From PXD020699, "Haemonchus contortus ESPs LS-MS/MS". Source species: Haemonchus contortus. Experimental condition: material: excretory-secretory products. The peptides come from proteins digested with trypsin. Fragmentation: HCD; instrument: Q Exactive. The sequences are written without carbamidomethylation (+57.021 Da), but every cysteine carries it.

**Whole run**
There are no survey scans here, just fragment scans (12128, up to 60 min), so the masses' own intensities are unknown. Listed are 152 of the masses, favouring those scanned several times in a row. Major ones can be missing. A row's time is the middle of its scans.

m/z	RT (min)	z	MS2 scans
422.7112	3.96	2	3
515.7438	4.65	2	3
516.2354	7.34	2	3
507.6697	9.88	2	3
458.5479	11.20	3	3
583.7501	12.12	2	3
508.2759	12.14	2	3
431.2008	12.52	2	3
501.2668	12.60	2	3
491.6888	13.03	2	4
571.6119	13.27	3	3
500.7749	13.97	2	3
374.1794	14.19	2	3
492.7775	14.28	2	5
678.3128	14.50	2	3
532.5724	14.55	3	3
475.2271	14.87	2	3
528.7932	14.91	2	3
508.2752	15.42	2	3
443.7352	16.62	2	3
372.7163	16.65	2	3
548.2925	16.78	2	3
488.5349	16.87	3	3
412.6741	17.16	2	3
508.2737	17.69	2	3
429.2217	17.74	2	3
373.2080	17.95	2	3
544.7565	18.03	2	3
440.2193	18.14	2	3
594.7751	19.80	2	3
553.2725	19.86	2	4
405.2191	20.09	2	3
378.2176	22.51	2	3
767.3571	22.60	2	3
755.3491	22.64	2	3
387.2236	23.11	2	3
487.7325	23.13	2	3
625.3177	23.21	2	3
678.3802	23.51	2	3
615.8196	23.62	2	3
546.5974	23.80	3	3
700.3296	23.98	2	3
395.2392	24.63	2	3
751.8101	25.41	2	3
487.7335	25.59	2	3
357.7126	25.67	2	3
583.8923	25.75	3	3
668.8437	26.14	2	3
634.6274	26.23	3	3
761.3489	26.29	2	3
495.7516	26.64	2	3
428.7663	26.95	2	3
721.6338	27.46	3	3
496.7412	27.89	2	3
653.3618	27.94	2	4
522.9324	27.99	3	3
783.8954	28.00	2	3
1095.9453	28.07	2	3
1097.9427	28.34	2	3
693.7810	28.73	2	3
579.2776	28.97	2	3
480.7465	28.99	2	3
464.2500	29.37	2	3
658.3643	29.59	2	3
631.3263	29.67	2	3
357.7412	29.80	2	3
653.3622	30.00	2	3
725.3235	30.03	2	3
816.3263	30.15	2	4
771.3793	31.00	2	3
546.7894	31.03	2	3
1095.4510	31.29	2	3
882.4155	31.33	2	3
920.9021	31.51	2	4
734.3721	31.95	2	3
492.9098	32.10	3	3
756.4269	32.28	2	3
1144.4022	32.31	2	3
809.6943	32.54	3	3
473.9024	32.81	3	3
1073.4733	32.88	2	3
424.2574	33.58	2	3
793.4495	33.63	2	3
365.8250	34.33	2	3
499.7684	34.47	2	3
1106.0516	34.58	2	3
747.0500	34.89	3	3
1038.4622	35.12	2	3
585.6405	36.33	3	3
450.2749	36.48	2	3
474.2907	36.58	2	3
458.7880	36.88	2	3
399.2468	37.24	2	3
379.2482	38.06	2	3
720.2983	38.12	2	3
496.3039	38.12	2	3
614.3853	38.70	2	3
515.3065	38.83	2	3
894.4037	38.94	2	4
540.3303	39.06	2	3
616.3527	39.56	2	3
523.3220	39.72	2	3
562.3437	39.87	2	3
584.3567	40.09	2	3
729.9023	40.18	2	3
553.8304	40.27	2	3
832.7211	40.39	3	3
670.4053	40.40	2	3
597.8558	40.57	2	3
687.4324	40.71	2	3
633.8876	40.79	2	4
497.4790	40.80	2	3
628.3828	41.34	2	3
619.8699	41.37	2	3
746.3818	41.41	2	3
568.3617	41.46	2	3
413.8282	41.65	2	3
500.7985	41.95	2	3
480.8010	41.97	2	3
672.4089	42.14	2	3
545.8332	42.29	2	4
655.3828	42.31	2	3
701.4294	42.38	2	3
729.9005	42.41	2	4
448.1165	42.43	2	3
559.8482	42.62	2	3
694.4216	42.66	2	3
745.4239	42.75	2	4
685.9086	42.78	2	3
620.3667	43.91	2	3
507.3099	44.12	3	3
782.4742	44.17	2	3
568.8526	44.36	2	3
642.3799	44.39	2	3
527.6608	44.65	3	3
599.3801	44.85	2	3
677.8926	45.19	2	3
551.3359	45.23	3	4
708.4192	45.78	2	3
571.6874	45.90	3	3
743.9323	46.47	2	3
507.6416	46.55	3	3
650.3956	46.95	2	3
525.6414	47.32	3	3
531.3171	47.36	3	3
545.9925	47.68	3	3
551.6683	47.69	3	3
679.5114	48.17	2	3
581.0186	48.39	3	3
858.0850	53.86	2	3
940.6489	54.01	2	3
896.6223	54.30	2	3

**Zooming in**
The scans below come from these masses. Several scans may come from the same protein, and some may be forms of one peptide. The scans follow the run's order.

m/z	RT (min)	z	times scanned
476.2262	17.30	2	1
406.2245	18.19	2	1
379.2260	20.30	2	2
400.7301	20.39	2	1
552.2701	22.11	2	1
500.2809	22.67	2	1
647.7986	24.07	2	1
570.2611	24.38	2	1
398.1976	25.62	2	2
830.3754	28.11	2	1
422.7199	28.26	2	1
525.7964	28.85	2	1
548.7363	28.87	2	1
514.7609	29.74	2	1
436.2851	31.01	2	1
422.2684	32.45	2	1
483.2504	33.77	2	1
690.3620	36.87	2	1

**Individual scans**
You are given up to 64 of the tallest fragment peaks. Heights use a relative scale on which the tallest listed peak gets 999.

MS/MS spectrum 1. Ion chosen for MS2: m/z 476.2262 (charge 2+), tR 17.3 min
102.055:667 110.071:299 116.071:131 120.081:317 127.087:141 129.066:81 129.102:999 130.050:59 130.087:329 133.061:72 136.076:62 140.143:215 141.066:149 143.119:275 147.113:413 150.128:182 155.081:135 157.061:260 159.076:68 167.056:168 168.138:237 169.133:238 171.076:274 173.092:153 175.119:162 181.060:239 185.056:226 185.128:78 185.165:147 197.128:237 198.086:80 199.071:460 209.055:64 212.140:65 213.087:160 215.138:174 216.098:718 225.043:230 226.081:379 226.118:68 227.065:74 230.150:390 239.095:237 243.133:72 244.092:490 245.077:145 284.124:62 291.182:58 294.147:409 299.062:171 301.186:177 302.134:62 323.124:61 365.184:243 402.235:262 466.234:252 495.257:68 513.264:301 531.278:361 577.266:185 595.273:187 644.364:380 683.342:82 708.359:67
Best match: NEIETAM[Oxidation]K [very high]
Source protein: ANIS5_cation-bd domain-containing protein (A0A7I5E7W5)
Assigned peaks: 129.102 y1-H2O+ | 216.098 a2+ | 102.055 imm. E | 244.092 b2+ | 147.113 y1+ | 294.147 y2+ | 230.150 y2-CH4SO+ | 644.364 y6-CH4SO+ | 226.081 b2-H2O+ | 531.278 y5-CH4SO+ | 130.087 y1-NH3+ | 402.235 y4-CH4SO+ | 466.234 y4+ | 365.184 y3+ | 595.273 y5+ | 577.266 y5-H2O+ | 301.186 y3-CH4SO+ | 227.065 b2-NH3+ | 708.359 y6+ | 284.124 ETA-H2O internal | 302.134 ETA internal

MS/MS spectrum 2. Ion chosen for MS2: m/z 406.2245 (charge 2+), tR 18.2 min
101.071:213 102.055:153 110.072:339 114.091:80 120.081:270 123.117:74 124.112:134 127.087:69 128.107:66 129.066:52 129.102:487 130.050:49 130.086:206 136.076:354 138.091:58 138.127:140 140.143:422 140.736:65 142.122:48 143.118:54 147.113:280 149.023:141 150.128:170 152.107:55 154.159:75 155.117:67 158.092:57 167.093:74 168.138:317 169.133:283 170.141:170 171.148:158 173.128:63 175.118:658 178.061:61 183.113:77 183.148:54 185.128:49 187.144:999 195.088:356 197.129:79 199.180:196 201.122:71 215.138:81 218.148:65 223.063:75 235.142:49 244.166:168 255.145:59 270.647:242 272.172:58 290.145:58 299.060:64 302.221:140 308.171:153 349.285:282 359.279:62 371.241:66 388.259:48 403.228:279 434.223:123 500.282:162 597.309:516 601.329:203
Best match: TIGHLDR [very high]
Source protein: Glutamate dehydrogenase (A0A7I4YI94)
Assigned peaks: 187.144 a2+ | 175.118 y1+ | 597.309 y5+ | 110.072 imm. H | 403.228 y3+ | 270.647 y4++ | 244.166 a3+ | 308.171 IGH internal | 215.138 b2+ | 197.129 b2-H2O+ | 290.145 y2+ | 158.092 y1-NH3+

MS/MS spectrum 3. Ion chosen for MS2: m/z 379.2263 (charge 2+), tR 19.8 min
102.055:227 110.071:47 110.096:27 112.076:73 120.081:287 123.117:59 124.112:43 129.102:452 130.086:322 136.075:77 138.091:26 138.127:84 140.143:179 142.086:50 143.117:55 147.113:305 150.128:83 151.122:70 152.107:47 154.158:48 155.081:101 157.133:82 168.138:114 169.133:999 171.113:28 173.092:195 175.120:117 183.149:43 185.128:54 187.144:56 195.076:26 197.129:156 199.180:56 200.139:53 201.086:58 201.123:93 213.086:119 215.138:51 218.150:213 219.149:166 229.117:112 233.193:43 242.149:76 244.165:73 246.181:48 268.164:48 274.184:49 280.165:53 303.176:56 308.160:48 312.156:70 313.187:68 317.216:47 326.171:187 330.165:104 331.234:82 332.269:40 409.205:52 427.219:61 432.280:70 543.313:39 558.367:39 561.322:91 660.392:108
Best match: PVETLAK [very high]
Source protein: Apical gut membrane polyprotein (A0A7I4Y776)
Assigned peaks: 169.133 a2+ | 129.102 y1-H2O+ | 130.086 y1-NH3+ | 147.113 y1+ | 102.055 imm. E | 218.150 y2+ | 326.171 b3+ | 197.129 b2+ | 229.117 VE internal | 660.392 y6+ | 330.165 VET internal | 201.123 y2-NH3+ | 561.322 y5+ | 157.133 LA-CO internal | 331.234 y3+ | 432.280 y4+ | 312.156 VET-H2O internal | 427.219 b4+ | 187.144 TL-CO internal | 185.128 LA internal | 200.139 y2-H2O+ | 409.205 b4-H2O+ | 215.138 TL internal | 308.160 b3-H2O+ | 543.313 y5-H2O+

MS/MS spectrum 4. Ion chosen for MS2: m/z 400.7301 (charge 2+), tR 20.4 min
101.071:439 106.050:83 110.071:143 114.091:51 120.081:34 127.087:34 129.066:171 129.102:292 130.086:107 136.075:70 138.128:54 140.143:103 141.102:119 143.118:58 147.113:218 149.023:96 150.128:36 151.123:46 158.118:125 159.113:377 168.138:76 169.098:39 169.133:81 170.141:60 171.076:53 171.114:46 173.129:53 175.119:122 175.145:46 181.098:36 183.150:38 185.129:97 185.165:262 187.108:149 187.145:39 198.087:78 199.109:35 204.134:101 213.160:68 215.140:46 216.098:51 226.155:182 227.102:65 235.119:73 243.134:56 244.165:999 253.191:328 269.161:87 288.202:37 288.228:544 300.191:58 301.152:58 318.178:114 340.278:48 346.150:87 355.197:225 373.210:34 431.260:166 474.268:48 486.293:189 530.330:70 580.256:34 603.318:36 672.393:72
Best match: GASVIEPK [very high]
Source protein: Glutamate dehydrogenase (A0A7I4YI94)
Assigned peaks: 244.165 y2+ | 101.071 a2+ | 129.102 y1-H2O+ | 355.197 y3-H2O+ | 147.113 y1+ | 486.293 y4+ | 226.155 y2-H2O+ | 129.066 b2+ | 130.086 y1-NH3+ | 198.087 b3-H2O+ | 672.393 y6+ | 300.191 SVI internal | 216.098 b3+ | 373.210 y3+

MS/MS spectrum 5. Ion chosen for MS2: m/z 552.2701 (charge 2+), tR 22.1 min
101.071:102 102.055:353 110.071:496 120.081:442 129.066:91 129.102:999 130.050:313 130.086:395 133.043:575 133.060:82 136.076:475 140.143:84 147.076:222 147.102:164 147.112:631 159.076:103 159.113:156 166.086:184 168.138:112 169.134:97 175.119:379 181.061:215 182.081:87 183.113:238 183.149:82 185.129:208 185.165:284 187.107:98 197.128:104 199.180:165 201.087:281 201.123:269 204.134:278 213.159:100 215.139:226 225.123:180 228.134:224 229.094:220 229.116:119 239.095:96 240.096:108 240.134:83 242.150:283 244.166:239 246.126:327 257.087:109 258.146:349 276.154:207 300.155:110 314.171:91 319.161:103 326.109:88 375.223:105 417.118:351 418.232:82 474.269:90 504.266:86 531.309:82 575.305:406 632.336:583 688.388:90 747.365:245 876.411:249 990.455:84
Best match: INEDGTGLER [very high]
Source protein: Apical gut membrane polyprotein (A0A7I4Y776)
Assigned peaks: 632.336 y6+ | 175.119 y1+ | 102.055 imm. E | 876.411 y8+ | 747.365 y7+ | 228.134 b2+ | 474.269 y4+ | 990.455 y9+

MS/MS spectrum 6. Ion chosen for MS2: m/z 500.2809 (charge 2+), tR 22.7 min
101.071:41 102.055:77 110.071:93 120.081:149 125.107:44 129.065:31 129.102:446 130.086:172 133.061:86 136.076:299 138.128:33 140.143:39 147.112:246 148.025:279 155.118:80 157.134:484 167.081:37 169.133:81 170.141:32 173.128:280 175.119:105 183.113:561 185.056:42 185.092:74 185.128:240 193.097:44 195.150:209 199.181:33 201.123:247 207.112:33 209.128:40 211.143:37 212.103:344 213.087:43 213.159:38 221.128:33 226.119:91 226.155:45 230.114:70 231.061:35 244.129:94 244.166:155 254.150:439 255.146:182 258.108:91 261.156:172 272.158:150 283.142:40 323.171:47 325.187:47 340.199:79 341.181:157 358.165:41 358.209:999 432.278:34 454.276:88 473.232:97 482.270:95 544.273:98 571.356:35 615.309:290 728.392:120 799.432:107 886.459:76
Best match: LSAIAADPNK [high]
Source protein: ANIS5_cation-bd domain-containing protein (A0A7I5E7W5)
Assigned peaks: 358.209 y3+ | 183.113 b2-H2O+ | 157.134 AI-CO internal | 129.102 y1-H2O+ | 254.150 b3-H2O+ | 212.103 PN internal | 615.309 y6+ | 173.128 a2+ | 201.123 b2+ | 147.112 y1+ | 185.128 AI internal | 130.086 y1-NH3+ | 261.156 y2+ | 341.181 y3-NH3+ | 244.166 a3+ | 272.158 b3+ | 728.392 y7+ | 799.432 y8+ | 544.273 y5+ | 473.232 y4+ | 244.129 y2-NH3+ | 258.108 AAD internal | 340.199 y3-H2O+ | 886.459 y9+ | 185.092 DP-CO internal | 213.087 DP internal

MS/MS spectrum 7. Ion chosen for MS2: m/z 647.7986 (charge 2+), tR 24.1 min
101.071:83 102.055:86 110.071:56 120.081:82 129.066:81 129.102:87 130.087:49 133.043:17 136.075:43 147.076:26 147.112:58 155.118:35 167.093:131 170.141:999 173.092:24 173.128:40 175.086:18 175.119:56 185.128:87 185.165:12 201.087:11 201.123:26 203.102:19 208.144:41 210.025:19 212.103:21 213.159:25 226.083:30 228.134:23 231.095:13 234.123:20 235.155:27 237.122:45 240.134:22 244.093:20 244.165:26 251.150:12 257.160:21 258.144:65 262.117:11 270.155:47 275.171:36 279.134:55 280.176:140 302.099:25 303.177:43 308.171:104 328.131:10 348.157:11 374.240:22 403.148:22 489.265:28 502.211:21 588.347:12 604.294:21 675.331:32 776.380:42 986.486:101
Best match: GAENFTADDVQK [very high]
Source protein: GLOBIN domain-containing protein (A0A7I4YSV7)
Assigned peaks: 129.102 y1-H2O+ | 102.055 imm. E | 101.071 a2+ | 120.081 imm. F | 129.066 b2+ | 258.144 y2-NH3+ | 147.112 y1+ | 130.087 y1-NH3+ | 776.380 y7+ | 275.171 y2+ | 675.331 y6+ | 489.265 y4+ | 374.240 y3+ | 257.160 y2-H2O+ | 604.294 y5+

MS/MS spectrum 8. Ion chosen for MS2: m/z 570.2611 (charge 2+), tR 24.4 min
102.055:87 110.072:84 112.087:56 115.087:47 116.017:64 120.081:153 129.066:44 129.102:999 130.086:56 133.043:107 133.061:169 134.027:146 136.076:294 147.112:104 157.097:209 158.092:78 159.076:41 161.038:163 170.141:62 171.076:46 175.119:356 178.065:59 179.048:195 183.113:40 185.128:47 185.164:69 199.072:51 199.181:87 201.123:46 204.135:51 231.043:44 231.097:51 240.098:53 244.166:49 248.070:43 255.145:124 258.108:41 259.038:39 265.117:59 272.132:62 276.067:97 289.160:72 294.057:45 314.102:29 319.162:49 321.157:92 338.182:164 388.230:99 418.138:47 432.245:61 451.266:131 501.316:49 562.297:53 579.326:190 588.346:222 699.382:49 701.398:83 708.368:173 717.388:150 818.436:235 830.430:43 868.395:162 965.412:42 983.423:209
Best match: GVDCEQIYR [very high]
Source protein: Apical gut membrane polyprotein (A0A7I4Y776)
Assigned peaks: 129.102 a2+ | 175.119 y1+ | 136.076 imm. Y | 983.423 y7+ | 157.097 b2+ | 579.326 y4+ | 708.368 y5+ | 338.182 y2+ | 868.395 y6+ | 451.266 y3+ | 133.043 imm. C(cam) | 276.067 DC internal | 321.157 y2-NH3+ | 102.055 imm. E | 158.092 y1-NH3+ | 112.087 imm. R-NH3 | 562.297 y4-NH3+ | 240.098 EQ-H2O internal | 418.138 CEQ internal | 248.070 DC-CO internal | 965.412 b8+ | 258.108 EQ internal

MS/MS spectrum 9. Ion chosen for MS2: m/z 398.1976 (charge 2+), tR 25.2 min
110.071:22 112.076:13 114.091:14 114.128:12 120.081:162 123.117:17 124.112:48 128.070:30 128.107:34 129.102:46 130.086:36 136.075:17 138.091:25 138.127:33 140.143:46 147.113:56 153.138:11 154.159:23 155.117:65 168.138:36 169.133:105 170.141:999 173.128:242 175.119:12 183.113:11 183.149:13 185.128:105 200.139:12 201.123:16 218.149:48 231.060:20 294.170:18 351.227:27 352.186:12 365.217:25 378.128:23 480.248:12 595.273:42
Best match: SLDDFAK [high]
Source protein: Malate dehydrogenase (A0A7I4YWY3)
Assigned peaks: 173.128 a2+ | 120.081 imm. F | 147.113 y1+ | 218.149 y2+ | 129.102 y1-H2O+ | 595.273 y5+ | 130.086 y1-NH3+ | 365.217 y3+ | 378.128 DDF internal | 201.123 b2+ | 480.248 y4+ | 200.139 y2-H2O+ | 183.113 b2-H2O+

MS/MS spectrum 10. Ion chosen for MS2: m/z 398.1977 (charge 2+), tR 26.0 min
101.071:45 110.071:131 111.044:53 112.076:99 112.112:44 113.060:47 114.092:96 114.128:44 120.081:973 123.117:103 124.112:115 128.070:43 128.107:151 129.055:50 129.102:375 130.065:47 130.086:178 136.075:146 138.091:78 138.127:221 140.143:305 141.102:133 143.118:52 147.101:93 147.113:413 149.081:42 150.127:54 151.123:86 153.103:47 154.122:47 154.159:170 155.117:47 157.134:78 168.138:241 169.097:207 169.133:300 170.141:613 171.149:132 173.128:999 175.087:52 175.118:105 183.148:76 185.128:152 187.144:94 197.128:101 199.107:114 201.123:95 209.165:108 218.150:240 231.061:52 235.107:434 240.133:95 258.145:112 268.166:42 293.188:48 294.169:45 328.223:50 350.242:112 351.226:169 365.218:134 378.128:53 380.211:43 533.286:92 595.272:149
The same precursor as scan 9. Shared peaks include scan 9's b2+, y1+, y2+, y3+ and y5+.
Best match: SLDDFAK [high]
Source protein: Malate dehydrogenase (A0A7I4YWY3)
Assigned peaks: 173.128 a2+ | 120.081 imm. F | 147.113 y1+ | 129.102 y1-H2O+ | 218.150 y2+ | 130.086 y1-NH3+ | 595.272 y5+ | 365.218 y3+ | 201.123 b2+ | 378.128 DDF internal

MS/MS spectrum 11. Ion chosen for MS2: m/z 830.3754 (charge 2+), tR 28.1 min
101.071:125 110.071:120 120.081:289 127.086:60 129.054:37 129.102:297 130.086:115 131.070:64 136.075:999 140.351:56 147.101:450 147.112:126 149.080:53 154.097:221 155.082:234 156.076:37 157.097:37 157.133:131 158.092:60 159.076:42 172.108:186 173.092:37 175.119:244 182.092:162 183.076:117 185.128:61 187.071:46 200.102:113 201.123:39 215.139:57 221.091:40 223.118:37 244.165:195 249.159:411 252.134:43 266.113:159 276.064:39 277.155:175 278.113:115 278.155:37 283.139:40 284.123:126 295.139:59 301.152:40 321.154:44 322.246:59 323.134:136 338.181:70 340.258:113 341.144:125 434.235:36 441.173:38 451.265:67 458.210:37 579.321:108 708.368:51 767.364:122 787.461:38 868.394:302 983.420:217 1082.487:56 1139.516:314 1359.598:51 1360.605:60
Compared with scan 8, the neutral mass is about 520.23 Da heavier. Shared peaks include that scan's y1+, y2+, y3+, y4+, y5+, y6+ and y7+.
Best match: QATGYGVDCEQIYR [very high]
Source protein: Apical gut membrane polyprotein (A0A7I4Y776)
Assigned peaks: 136.075 imm. Y | 249.159 IY-CO internal | 1139.516 y9+ | 868.394 y6+ | 129.102 GV-CO internal | 175.119 y1+ | 155.082 AT-H2O internal | 983.420 y7+ | 172.108 a2+ | 277.155 IY internal | 182.092 b2-H2O+ | 284.123 b3-NH3+ | 101.071 a1+ | 341.144 b4-NH3+ | 183.076 b2-NH3+ | 278.113 GYG internal | 200.102 b2+ | 579.321 y4+ | 338.181 y2+ | 451.265 y3+ | 158.092 y1-NH3+ | 1360.605 y11+ 13C | 1082.487 y8+ | 1359.598 y11+ | 708.368 y5+ | 321.154 y2-NH3+ | 159.076 TG internal | 283.139 b3-H2O+ | 301.152 b3+ | 221.091 GY internal | 276.064 DC internal | 157.097 GV internal | 173.092 AT internal | 434.235 y3-NH3+

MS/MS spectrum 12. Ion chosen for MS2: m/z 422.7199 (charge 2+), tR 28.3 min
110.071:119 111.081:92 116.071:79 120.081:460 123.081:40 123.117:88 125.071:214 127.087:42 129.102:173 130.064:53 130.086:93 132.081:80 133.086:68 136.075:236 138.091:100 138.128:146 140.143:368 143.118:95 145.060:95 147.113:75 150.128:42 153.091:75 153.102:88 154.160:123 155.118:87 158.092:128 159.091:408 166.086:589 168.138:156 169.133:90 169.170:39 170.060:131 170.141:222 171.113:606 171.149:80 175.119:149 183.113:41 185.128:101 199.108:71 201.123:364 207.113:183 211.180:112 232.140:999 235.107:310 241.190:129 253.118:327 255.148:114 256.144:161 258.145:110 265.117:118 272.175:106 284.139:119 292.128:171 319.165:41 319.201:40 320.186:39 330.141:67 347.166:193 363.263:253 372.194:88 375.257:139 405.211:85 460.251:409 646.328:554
Best match: TPWLDGR [very high]
Source protein: Peptidyl-prolyl cis-trans isomerase (A0A7I5E730)
Assigned peaks: 232.140 y2+ | 171.113 a2+ | 646.328 y5+ | 460.251 y4+ | 159.091 imm. W | 347.166 y3+ | 175.119 y1+ | 158.092 y1-NH3+ | 372.194 y6++ | 199.108 b2+ | 330.141 y3-NH3+

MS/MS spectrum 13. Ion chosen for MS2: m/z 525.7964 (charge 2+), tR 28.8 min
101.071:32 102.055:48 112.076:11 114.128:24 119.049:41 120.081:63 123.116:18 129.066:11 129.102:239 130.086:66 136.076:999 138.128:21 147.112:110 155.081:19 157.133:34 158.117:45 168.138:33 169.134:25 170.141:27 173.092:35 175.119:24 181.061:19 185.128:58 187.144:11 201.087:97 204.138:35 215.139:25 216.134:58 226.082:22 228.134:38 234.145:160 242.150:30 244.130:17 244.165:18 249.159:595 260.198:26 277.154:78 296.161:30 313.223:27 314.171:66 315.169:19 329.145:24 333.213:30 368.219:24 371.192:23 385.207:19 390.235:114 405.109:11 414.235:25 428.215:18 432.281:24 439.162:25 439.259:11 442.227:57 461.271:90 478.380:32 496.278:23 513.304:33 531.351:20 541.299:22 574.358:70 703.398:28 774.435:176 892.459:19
Best match: YIAELAGVSK [very high]
Source protein: Enolase (E2FGP1)
Assigned peaks: 136.076 imm. Y | 249.159 a2+ | 129.102 y1-H2O+ | 774.435 y8+ | 234.145 y2+ | 390.235 y4+ | 147.112 y1+ | 201.087 AE internal | 461.271 y5+ | 277.154 b2+ | 574.358 y6+ | 130.086 y1-NH3+ | 314.171 IAE internal | 185.128 IA internal | 216.134 y2-H2O+ | 102.055 imm. E | 228.134 AGV internal | 173.092 AE-CO internal | 157.133 IA-CO internal | 101.071 AG-CO internal | 333.213 y3+ | 242.150 LAG internal | 296.161 IAE-H2O internal | 703.398 y7+ | 371.192 ELAG internal | 385.207 AELA internal | 244.130 GVS internal | 129.066 AG internal

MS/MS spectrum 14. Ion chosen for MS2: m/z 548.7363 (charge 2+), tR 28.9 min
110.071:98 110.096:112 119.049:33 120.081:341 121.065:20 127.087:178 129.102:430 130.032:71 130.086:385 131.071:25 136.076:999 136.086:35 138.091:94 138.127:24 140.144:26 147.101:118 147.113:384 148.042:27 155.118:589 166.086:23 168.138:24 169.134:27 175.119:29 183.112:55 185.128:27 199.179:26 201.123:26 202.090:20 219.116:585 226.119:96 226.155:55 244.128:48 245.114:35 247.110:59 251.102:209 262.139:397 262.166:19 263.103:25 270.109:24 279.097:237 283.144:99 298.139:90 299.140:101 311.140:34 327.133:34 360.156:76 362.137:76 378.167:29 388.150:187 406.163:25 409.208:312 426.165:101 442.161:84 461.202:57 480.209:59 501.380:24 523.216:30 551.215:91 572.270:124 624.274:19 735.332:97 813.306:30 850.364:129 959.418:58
Best match: M[Oxidation]VDYYFDK [very high]
Source protein: Glutamate dehydrogenase (A0A7I4YI94)
Assigned peaks: 136.076 imm. Y | 219.116 a2+ | 129.102 y1-H2O+ | 262.139 y2+ | 130.086 y1-NH3+ | 147.113 y1+ | 120.081 imm. F | 409.208 y3+ | 279.097 DY internal | 251.102 DY-CO internal | 850.364 y6+ | 572.270 y4+ | 299.140 YY-CO internal | 426.165 YFD internal | 283.144 YF-CO internal | 735.332 y5+ | 298.139 b3-CH4SO+ | 442.161 DYY internal | 362.137 b3+ | 247.110 b2+ | 461.202 b4-CH4SO+ | 183.112 b2-CH4SO+ | 244.128 y2-H2O+ | 245.114 y2-NH3+ | 311.140 YF internal | 327.133 YY internal | 378.167 VDY internal | 263.103 FD internal

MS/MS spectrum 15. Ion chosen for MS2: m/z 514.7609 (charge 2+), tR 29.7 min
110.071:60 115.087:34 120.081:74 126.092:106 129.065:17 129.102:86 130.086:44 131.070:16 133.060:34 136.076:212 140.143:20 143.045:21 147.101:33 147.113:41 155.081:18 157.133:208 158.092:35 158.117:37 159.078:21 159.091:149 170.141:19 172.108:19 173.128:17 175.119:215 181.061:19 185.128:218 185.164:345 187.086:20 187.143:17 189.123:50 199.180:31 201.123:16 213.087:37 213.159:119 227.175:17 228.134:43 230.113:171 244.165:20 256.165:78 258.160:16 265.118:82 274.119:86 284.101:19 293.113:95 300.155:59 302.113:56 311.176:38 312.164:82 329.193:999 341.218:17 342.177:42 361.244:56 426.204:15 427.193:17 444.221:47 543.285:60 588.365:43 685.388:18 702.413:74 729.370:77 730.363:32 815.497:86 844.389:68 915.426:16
Best match: IADWVDPGR [very high]
Source protein: Apical gut membrane polyprotein (A0A7I4Y776)
Assigned peaks: 329.193 y3+ | 185.128 b2+ | 175.119 y1+ | 157.133 a2+ | 159.091 imm. W | 274.119 DW-CO internal | 312.164 y3-NH3+ | 729.370 y6+ | 844.389 y7+ | 543.285 y5+ | 300.155 b3+ | 302.113 DW internal | 444.221 y4+ | 213.087 DP internal | 158.092 y1-NH3+ | 155.081 PG internal | 427.193 y4-NH3+ | 915.426 y8+ | 426.204 y4-H2O+

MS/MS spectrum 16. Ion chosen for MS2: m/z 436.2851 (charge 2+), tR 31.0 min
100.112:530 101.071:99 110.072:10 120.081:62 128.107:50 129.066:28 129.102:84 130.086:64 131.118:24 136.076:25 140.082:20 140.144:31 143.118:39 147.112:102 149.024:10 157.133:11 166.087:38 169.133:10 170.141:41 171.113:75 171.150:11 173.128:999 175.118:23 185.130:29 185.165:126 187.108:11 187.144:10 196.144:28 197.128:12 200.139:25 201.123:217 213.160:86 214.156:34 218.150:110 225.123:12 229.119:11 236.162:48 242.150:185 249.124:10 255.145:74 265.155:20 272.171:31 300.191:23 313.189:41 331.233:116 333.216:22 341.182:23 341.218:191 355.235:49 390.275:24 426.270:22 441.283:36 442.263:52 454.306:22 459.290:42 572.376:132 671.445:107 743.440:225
Best match: SLVLQIAK [very high]
Source protein: Malate dehydrogenase (A0A7I4YWY3)
Assigned peaks: 173.128 a2+ | 201.123 b2+ | 341.218 VLQ internal | 242.150 LQ internal | 572.376 y5+ | 185.165 LV-CO internal | 331.233 y3+ | 218.150 y2+ | 671.445 y6+ | 147.112 y1+ | 101.071 imm. Q | 213.160 LV internal | 129.102 y1-H2O+ | 130.086 y1-NH3+ | 442.263 y4-NH3+ | 355.235 LQI internal | 459.290 y4+ | 313.189 QIA internal | 441.283 y4-H2O+ | 214.156 LQ-CO internal | 185.130 IA internal | 200.139 y2-H2O+ | 300.191 b3+ | 426.270 LQIA internal | 157.133 IA-CO internal

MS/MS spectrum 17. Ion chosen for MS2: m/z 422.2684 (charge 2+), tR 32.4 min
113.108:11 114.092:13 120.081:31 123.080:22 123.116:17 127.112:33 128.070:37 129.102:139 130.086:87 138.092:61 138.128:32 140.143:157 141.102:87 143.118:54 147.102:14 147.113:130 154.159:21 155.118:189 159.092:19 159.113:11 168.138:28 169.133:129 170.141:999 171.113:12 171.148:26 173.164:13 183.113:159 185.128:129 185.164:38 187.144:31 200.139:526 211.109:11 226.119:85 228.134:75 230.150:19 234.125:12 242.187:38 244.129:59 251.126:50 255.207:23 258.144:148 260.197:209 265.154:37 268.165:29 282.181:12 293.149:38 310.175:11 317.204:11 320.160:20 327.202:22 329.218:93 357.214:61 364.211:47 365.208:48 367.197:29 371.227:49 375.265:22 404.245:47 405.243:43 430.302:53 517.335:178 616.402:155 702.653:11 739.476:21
Best match: NLVSGILK [very high]
Source protein: Glutamate dehydrogenase (A0A7I4YI94)
Assigned peaks: 200.139 a2+ | 260.197 y2+ | 517.335 y5+ | 616.402 y6+ | 258.144 SGI internal | 129.102 y1-H2O+ | 147.113 y1+ | 130.086 y1-NH3+ | 226.119 VSG-H2O internal | 228.134 b2+ | 357.214 LVSG internal | 244.129 VSG internal | 430.302 y4+ | 371.227 SGIL internal | 242.187 y2-H2O+ | 327.202 b3+ | 310.175 b3-NH3+ | 211.109 b2-NH3+

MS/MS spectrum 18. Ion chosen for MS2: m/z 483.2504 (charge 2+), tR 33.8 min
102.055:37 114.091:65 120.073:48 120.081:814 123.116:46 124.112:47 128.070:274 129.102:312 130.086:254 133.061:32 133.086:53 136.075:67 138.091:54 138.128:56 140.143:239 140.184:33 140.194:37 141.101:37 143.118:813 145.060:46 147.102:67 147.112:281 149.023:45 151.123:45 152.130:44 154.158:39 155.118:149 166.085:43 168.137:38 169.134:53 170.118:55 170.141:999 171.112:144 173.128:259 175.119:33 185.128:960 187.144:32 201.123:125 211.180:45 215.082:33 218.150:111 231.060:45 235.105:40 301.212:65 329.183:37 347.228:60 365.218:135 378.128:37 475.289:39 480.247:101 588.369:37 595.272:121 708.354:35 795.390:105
Compared with scan 10, this peptide measures about 170.11 Da heavier. Shared peaks include that scan's y1+, y2+, y3+ and y5+.
Best match: GLSLDDFAK [very high]
Source protein: Malate dehydrogenase (A0A7I4YWY3)
Assigned peaks: 120.081 imm. F | 143.118 a2+ | 129.102 y1-H2O+ | 147.112 y1+ | 130.086 y1-NH3+ | 171.112 b2+ | 365.218 y3+ | 201.123 y2-NH3+ | 595.272 y5+ | 218.150 y2+ | 795.390 y7+ | 480.247 y4+ | 378.128 DDF internal | 708.354 y6+

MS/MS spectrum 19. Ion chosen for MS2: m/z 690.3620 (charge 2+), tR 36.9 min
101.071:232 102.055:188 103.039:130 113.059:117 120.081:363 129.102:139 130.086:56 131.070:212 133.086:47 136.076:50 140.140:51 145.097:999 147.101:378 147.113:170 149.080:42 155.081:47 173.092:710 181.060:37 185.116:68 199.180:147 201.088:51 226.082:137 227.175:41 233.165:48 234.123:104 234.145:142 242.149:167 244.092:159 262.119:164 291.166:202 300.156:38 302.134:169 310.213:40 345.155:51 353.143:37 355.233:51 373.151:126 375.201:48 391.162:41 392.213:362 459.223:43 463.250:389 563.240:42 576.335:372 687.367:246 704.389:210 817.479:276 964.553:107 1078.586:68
Best match: TAENFLQLATGSK [very high]
Source protein: Peptidyl-prolyl cis-trans isomerase (A0A7I5E730)
Assigned peaks: 145.097 a2+ | 173.092 b2+ | 463.250 y5+ | 576.335 y6+ | 120.081 imm. F | 392.213 y4+ | 817.479 y8+ | 687.367 y7-NH3+ | 101.071 imm. Q | 704.389 y7+ | 291.166 y3+ | 102.055 imm. E | 147.113 y1+ | 302.134 b3+ | 242.149 LQ internal | 262.119 NF internal | 244.092 EN internal | 234.145 y2+ | 129.102 y1-H2O+ | 226.082 EN-H2O internal | 373.151 ENF-H2O internal | 964.553 y9+ | 234.123 NF-CO internal | 1078.586 y10+ | 130.086 y1-NH3+ | 201.088 AE internal | 355.233 LQL internal | 375.201 NFL internal | 155.081 b2-H2O+ | 563.240 b5+ | 391.162 ENF internal

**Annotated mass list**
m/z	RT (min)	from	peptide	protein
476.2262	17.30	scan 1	NEIETAM[Oxidation]K	ANIS5_cation-bd domain-containing protein (A0A7I5E7W5)
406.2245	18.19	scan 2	TIGHLDR	Glutamate dehydrogenase (A0A7I4YI94)
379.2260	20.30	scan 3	PVETLAK	Apical gut membrane polyprotein (A0A7I4Y776)
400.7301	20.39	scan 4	GASVIEPK	Glutamate dehydrogenase (A0A7I4YI94)
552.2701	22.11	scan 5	INEDGTGLER	Apical gut membrane polyprotein (A0A7I4Y776)
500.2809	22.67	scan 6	LSAIAADPNK	ANIS5_cation-bd domain-containing protein (A0A7I5E7W5)
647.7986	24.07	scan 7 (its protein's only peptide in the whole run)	GAENFTADDVQK	GLOBIN domain-containing protein (A0A7I4YSV7) (rests on one peptide)
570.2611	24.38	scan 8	GVDCEQIYR	Apical gut membrane polyprotein (A0A7I4Y776)
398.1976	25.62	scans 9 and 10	SLDDFAK	Malate dehydrogenase (A0A7I4YWY3)
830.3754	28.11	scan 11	QATGYGVDCEQIYR	Apical gut membrane polyprotein (A0A7I4Y776)
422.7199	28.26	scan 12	TPWLDGR	Peptidyl-prolyl cis-trans isomerase (A0A7I5E730)
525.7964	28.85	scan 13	YIAELAGVSK	Enolase (E2FGP1)
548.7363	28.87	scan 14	M[Oxidation]VDYYFDK	Glutamate dehydrogenase (A0A7I4YI94)
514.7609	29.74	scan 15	IADWVDPGR	Apical gut membrane polyprotein (A0A7I4Y776)
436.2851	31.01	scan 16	SLVLQIAK	Malate dehydrogenase (A0A7I4YWY3)
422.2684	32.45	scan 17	NLVSGILK	Glutamate dehydrogenase (A0A7I4YI94)
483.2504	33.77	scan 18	GLSLDDFAK	Malate dehydrogenase (A0A7I4YWY3)
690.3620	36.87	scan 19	TAENFLQLATGSK	Peptidyl-prolyl cis-trans isomerase (A0A7I5E730)

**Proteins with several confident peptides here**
- Scans 1 and 6: 2 peptides of ANIS5_cation-bd domain-containing protein (A0A7I5E7W5). These scans cover residues 106-115 and 137-144 of its 147 residues.
- Scans 2, 4, 14 and 17: 4 peptides of Glutamate dehydrogenase (A0A7I4YI94). These scans cover residues 47-62, 79-86 and 222-228 of its 537 residues.
- Scans 3, 5, 8, 11 and 15: 5 peptides of Apical gut membrane polyprotein (A0A7I4Y776). These scans cover residues 56-69, 75-81, 371-379 and 721-730 of its 827 residues.
- Scans 9, 10, 16 and 18: 3 peptides of Malate dehydrogenase (A0A7I4YWY3). These scans cover residues 22-29 and 307-315 of its 341 residues.
- Scans 12 and 19: 2 peptides of Peptidyl-prolyl cis-trans isomerase (A0A7I5E730). These scans cover residues 77-89 and 164-170 of its 225 residues.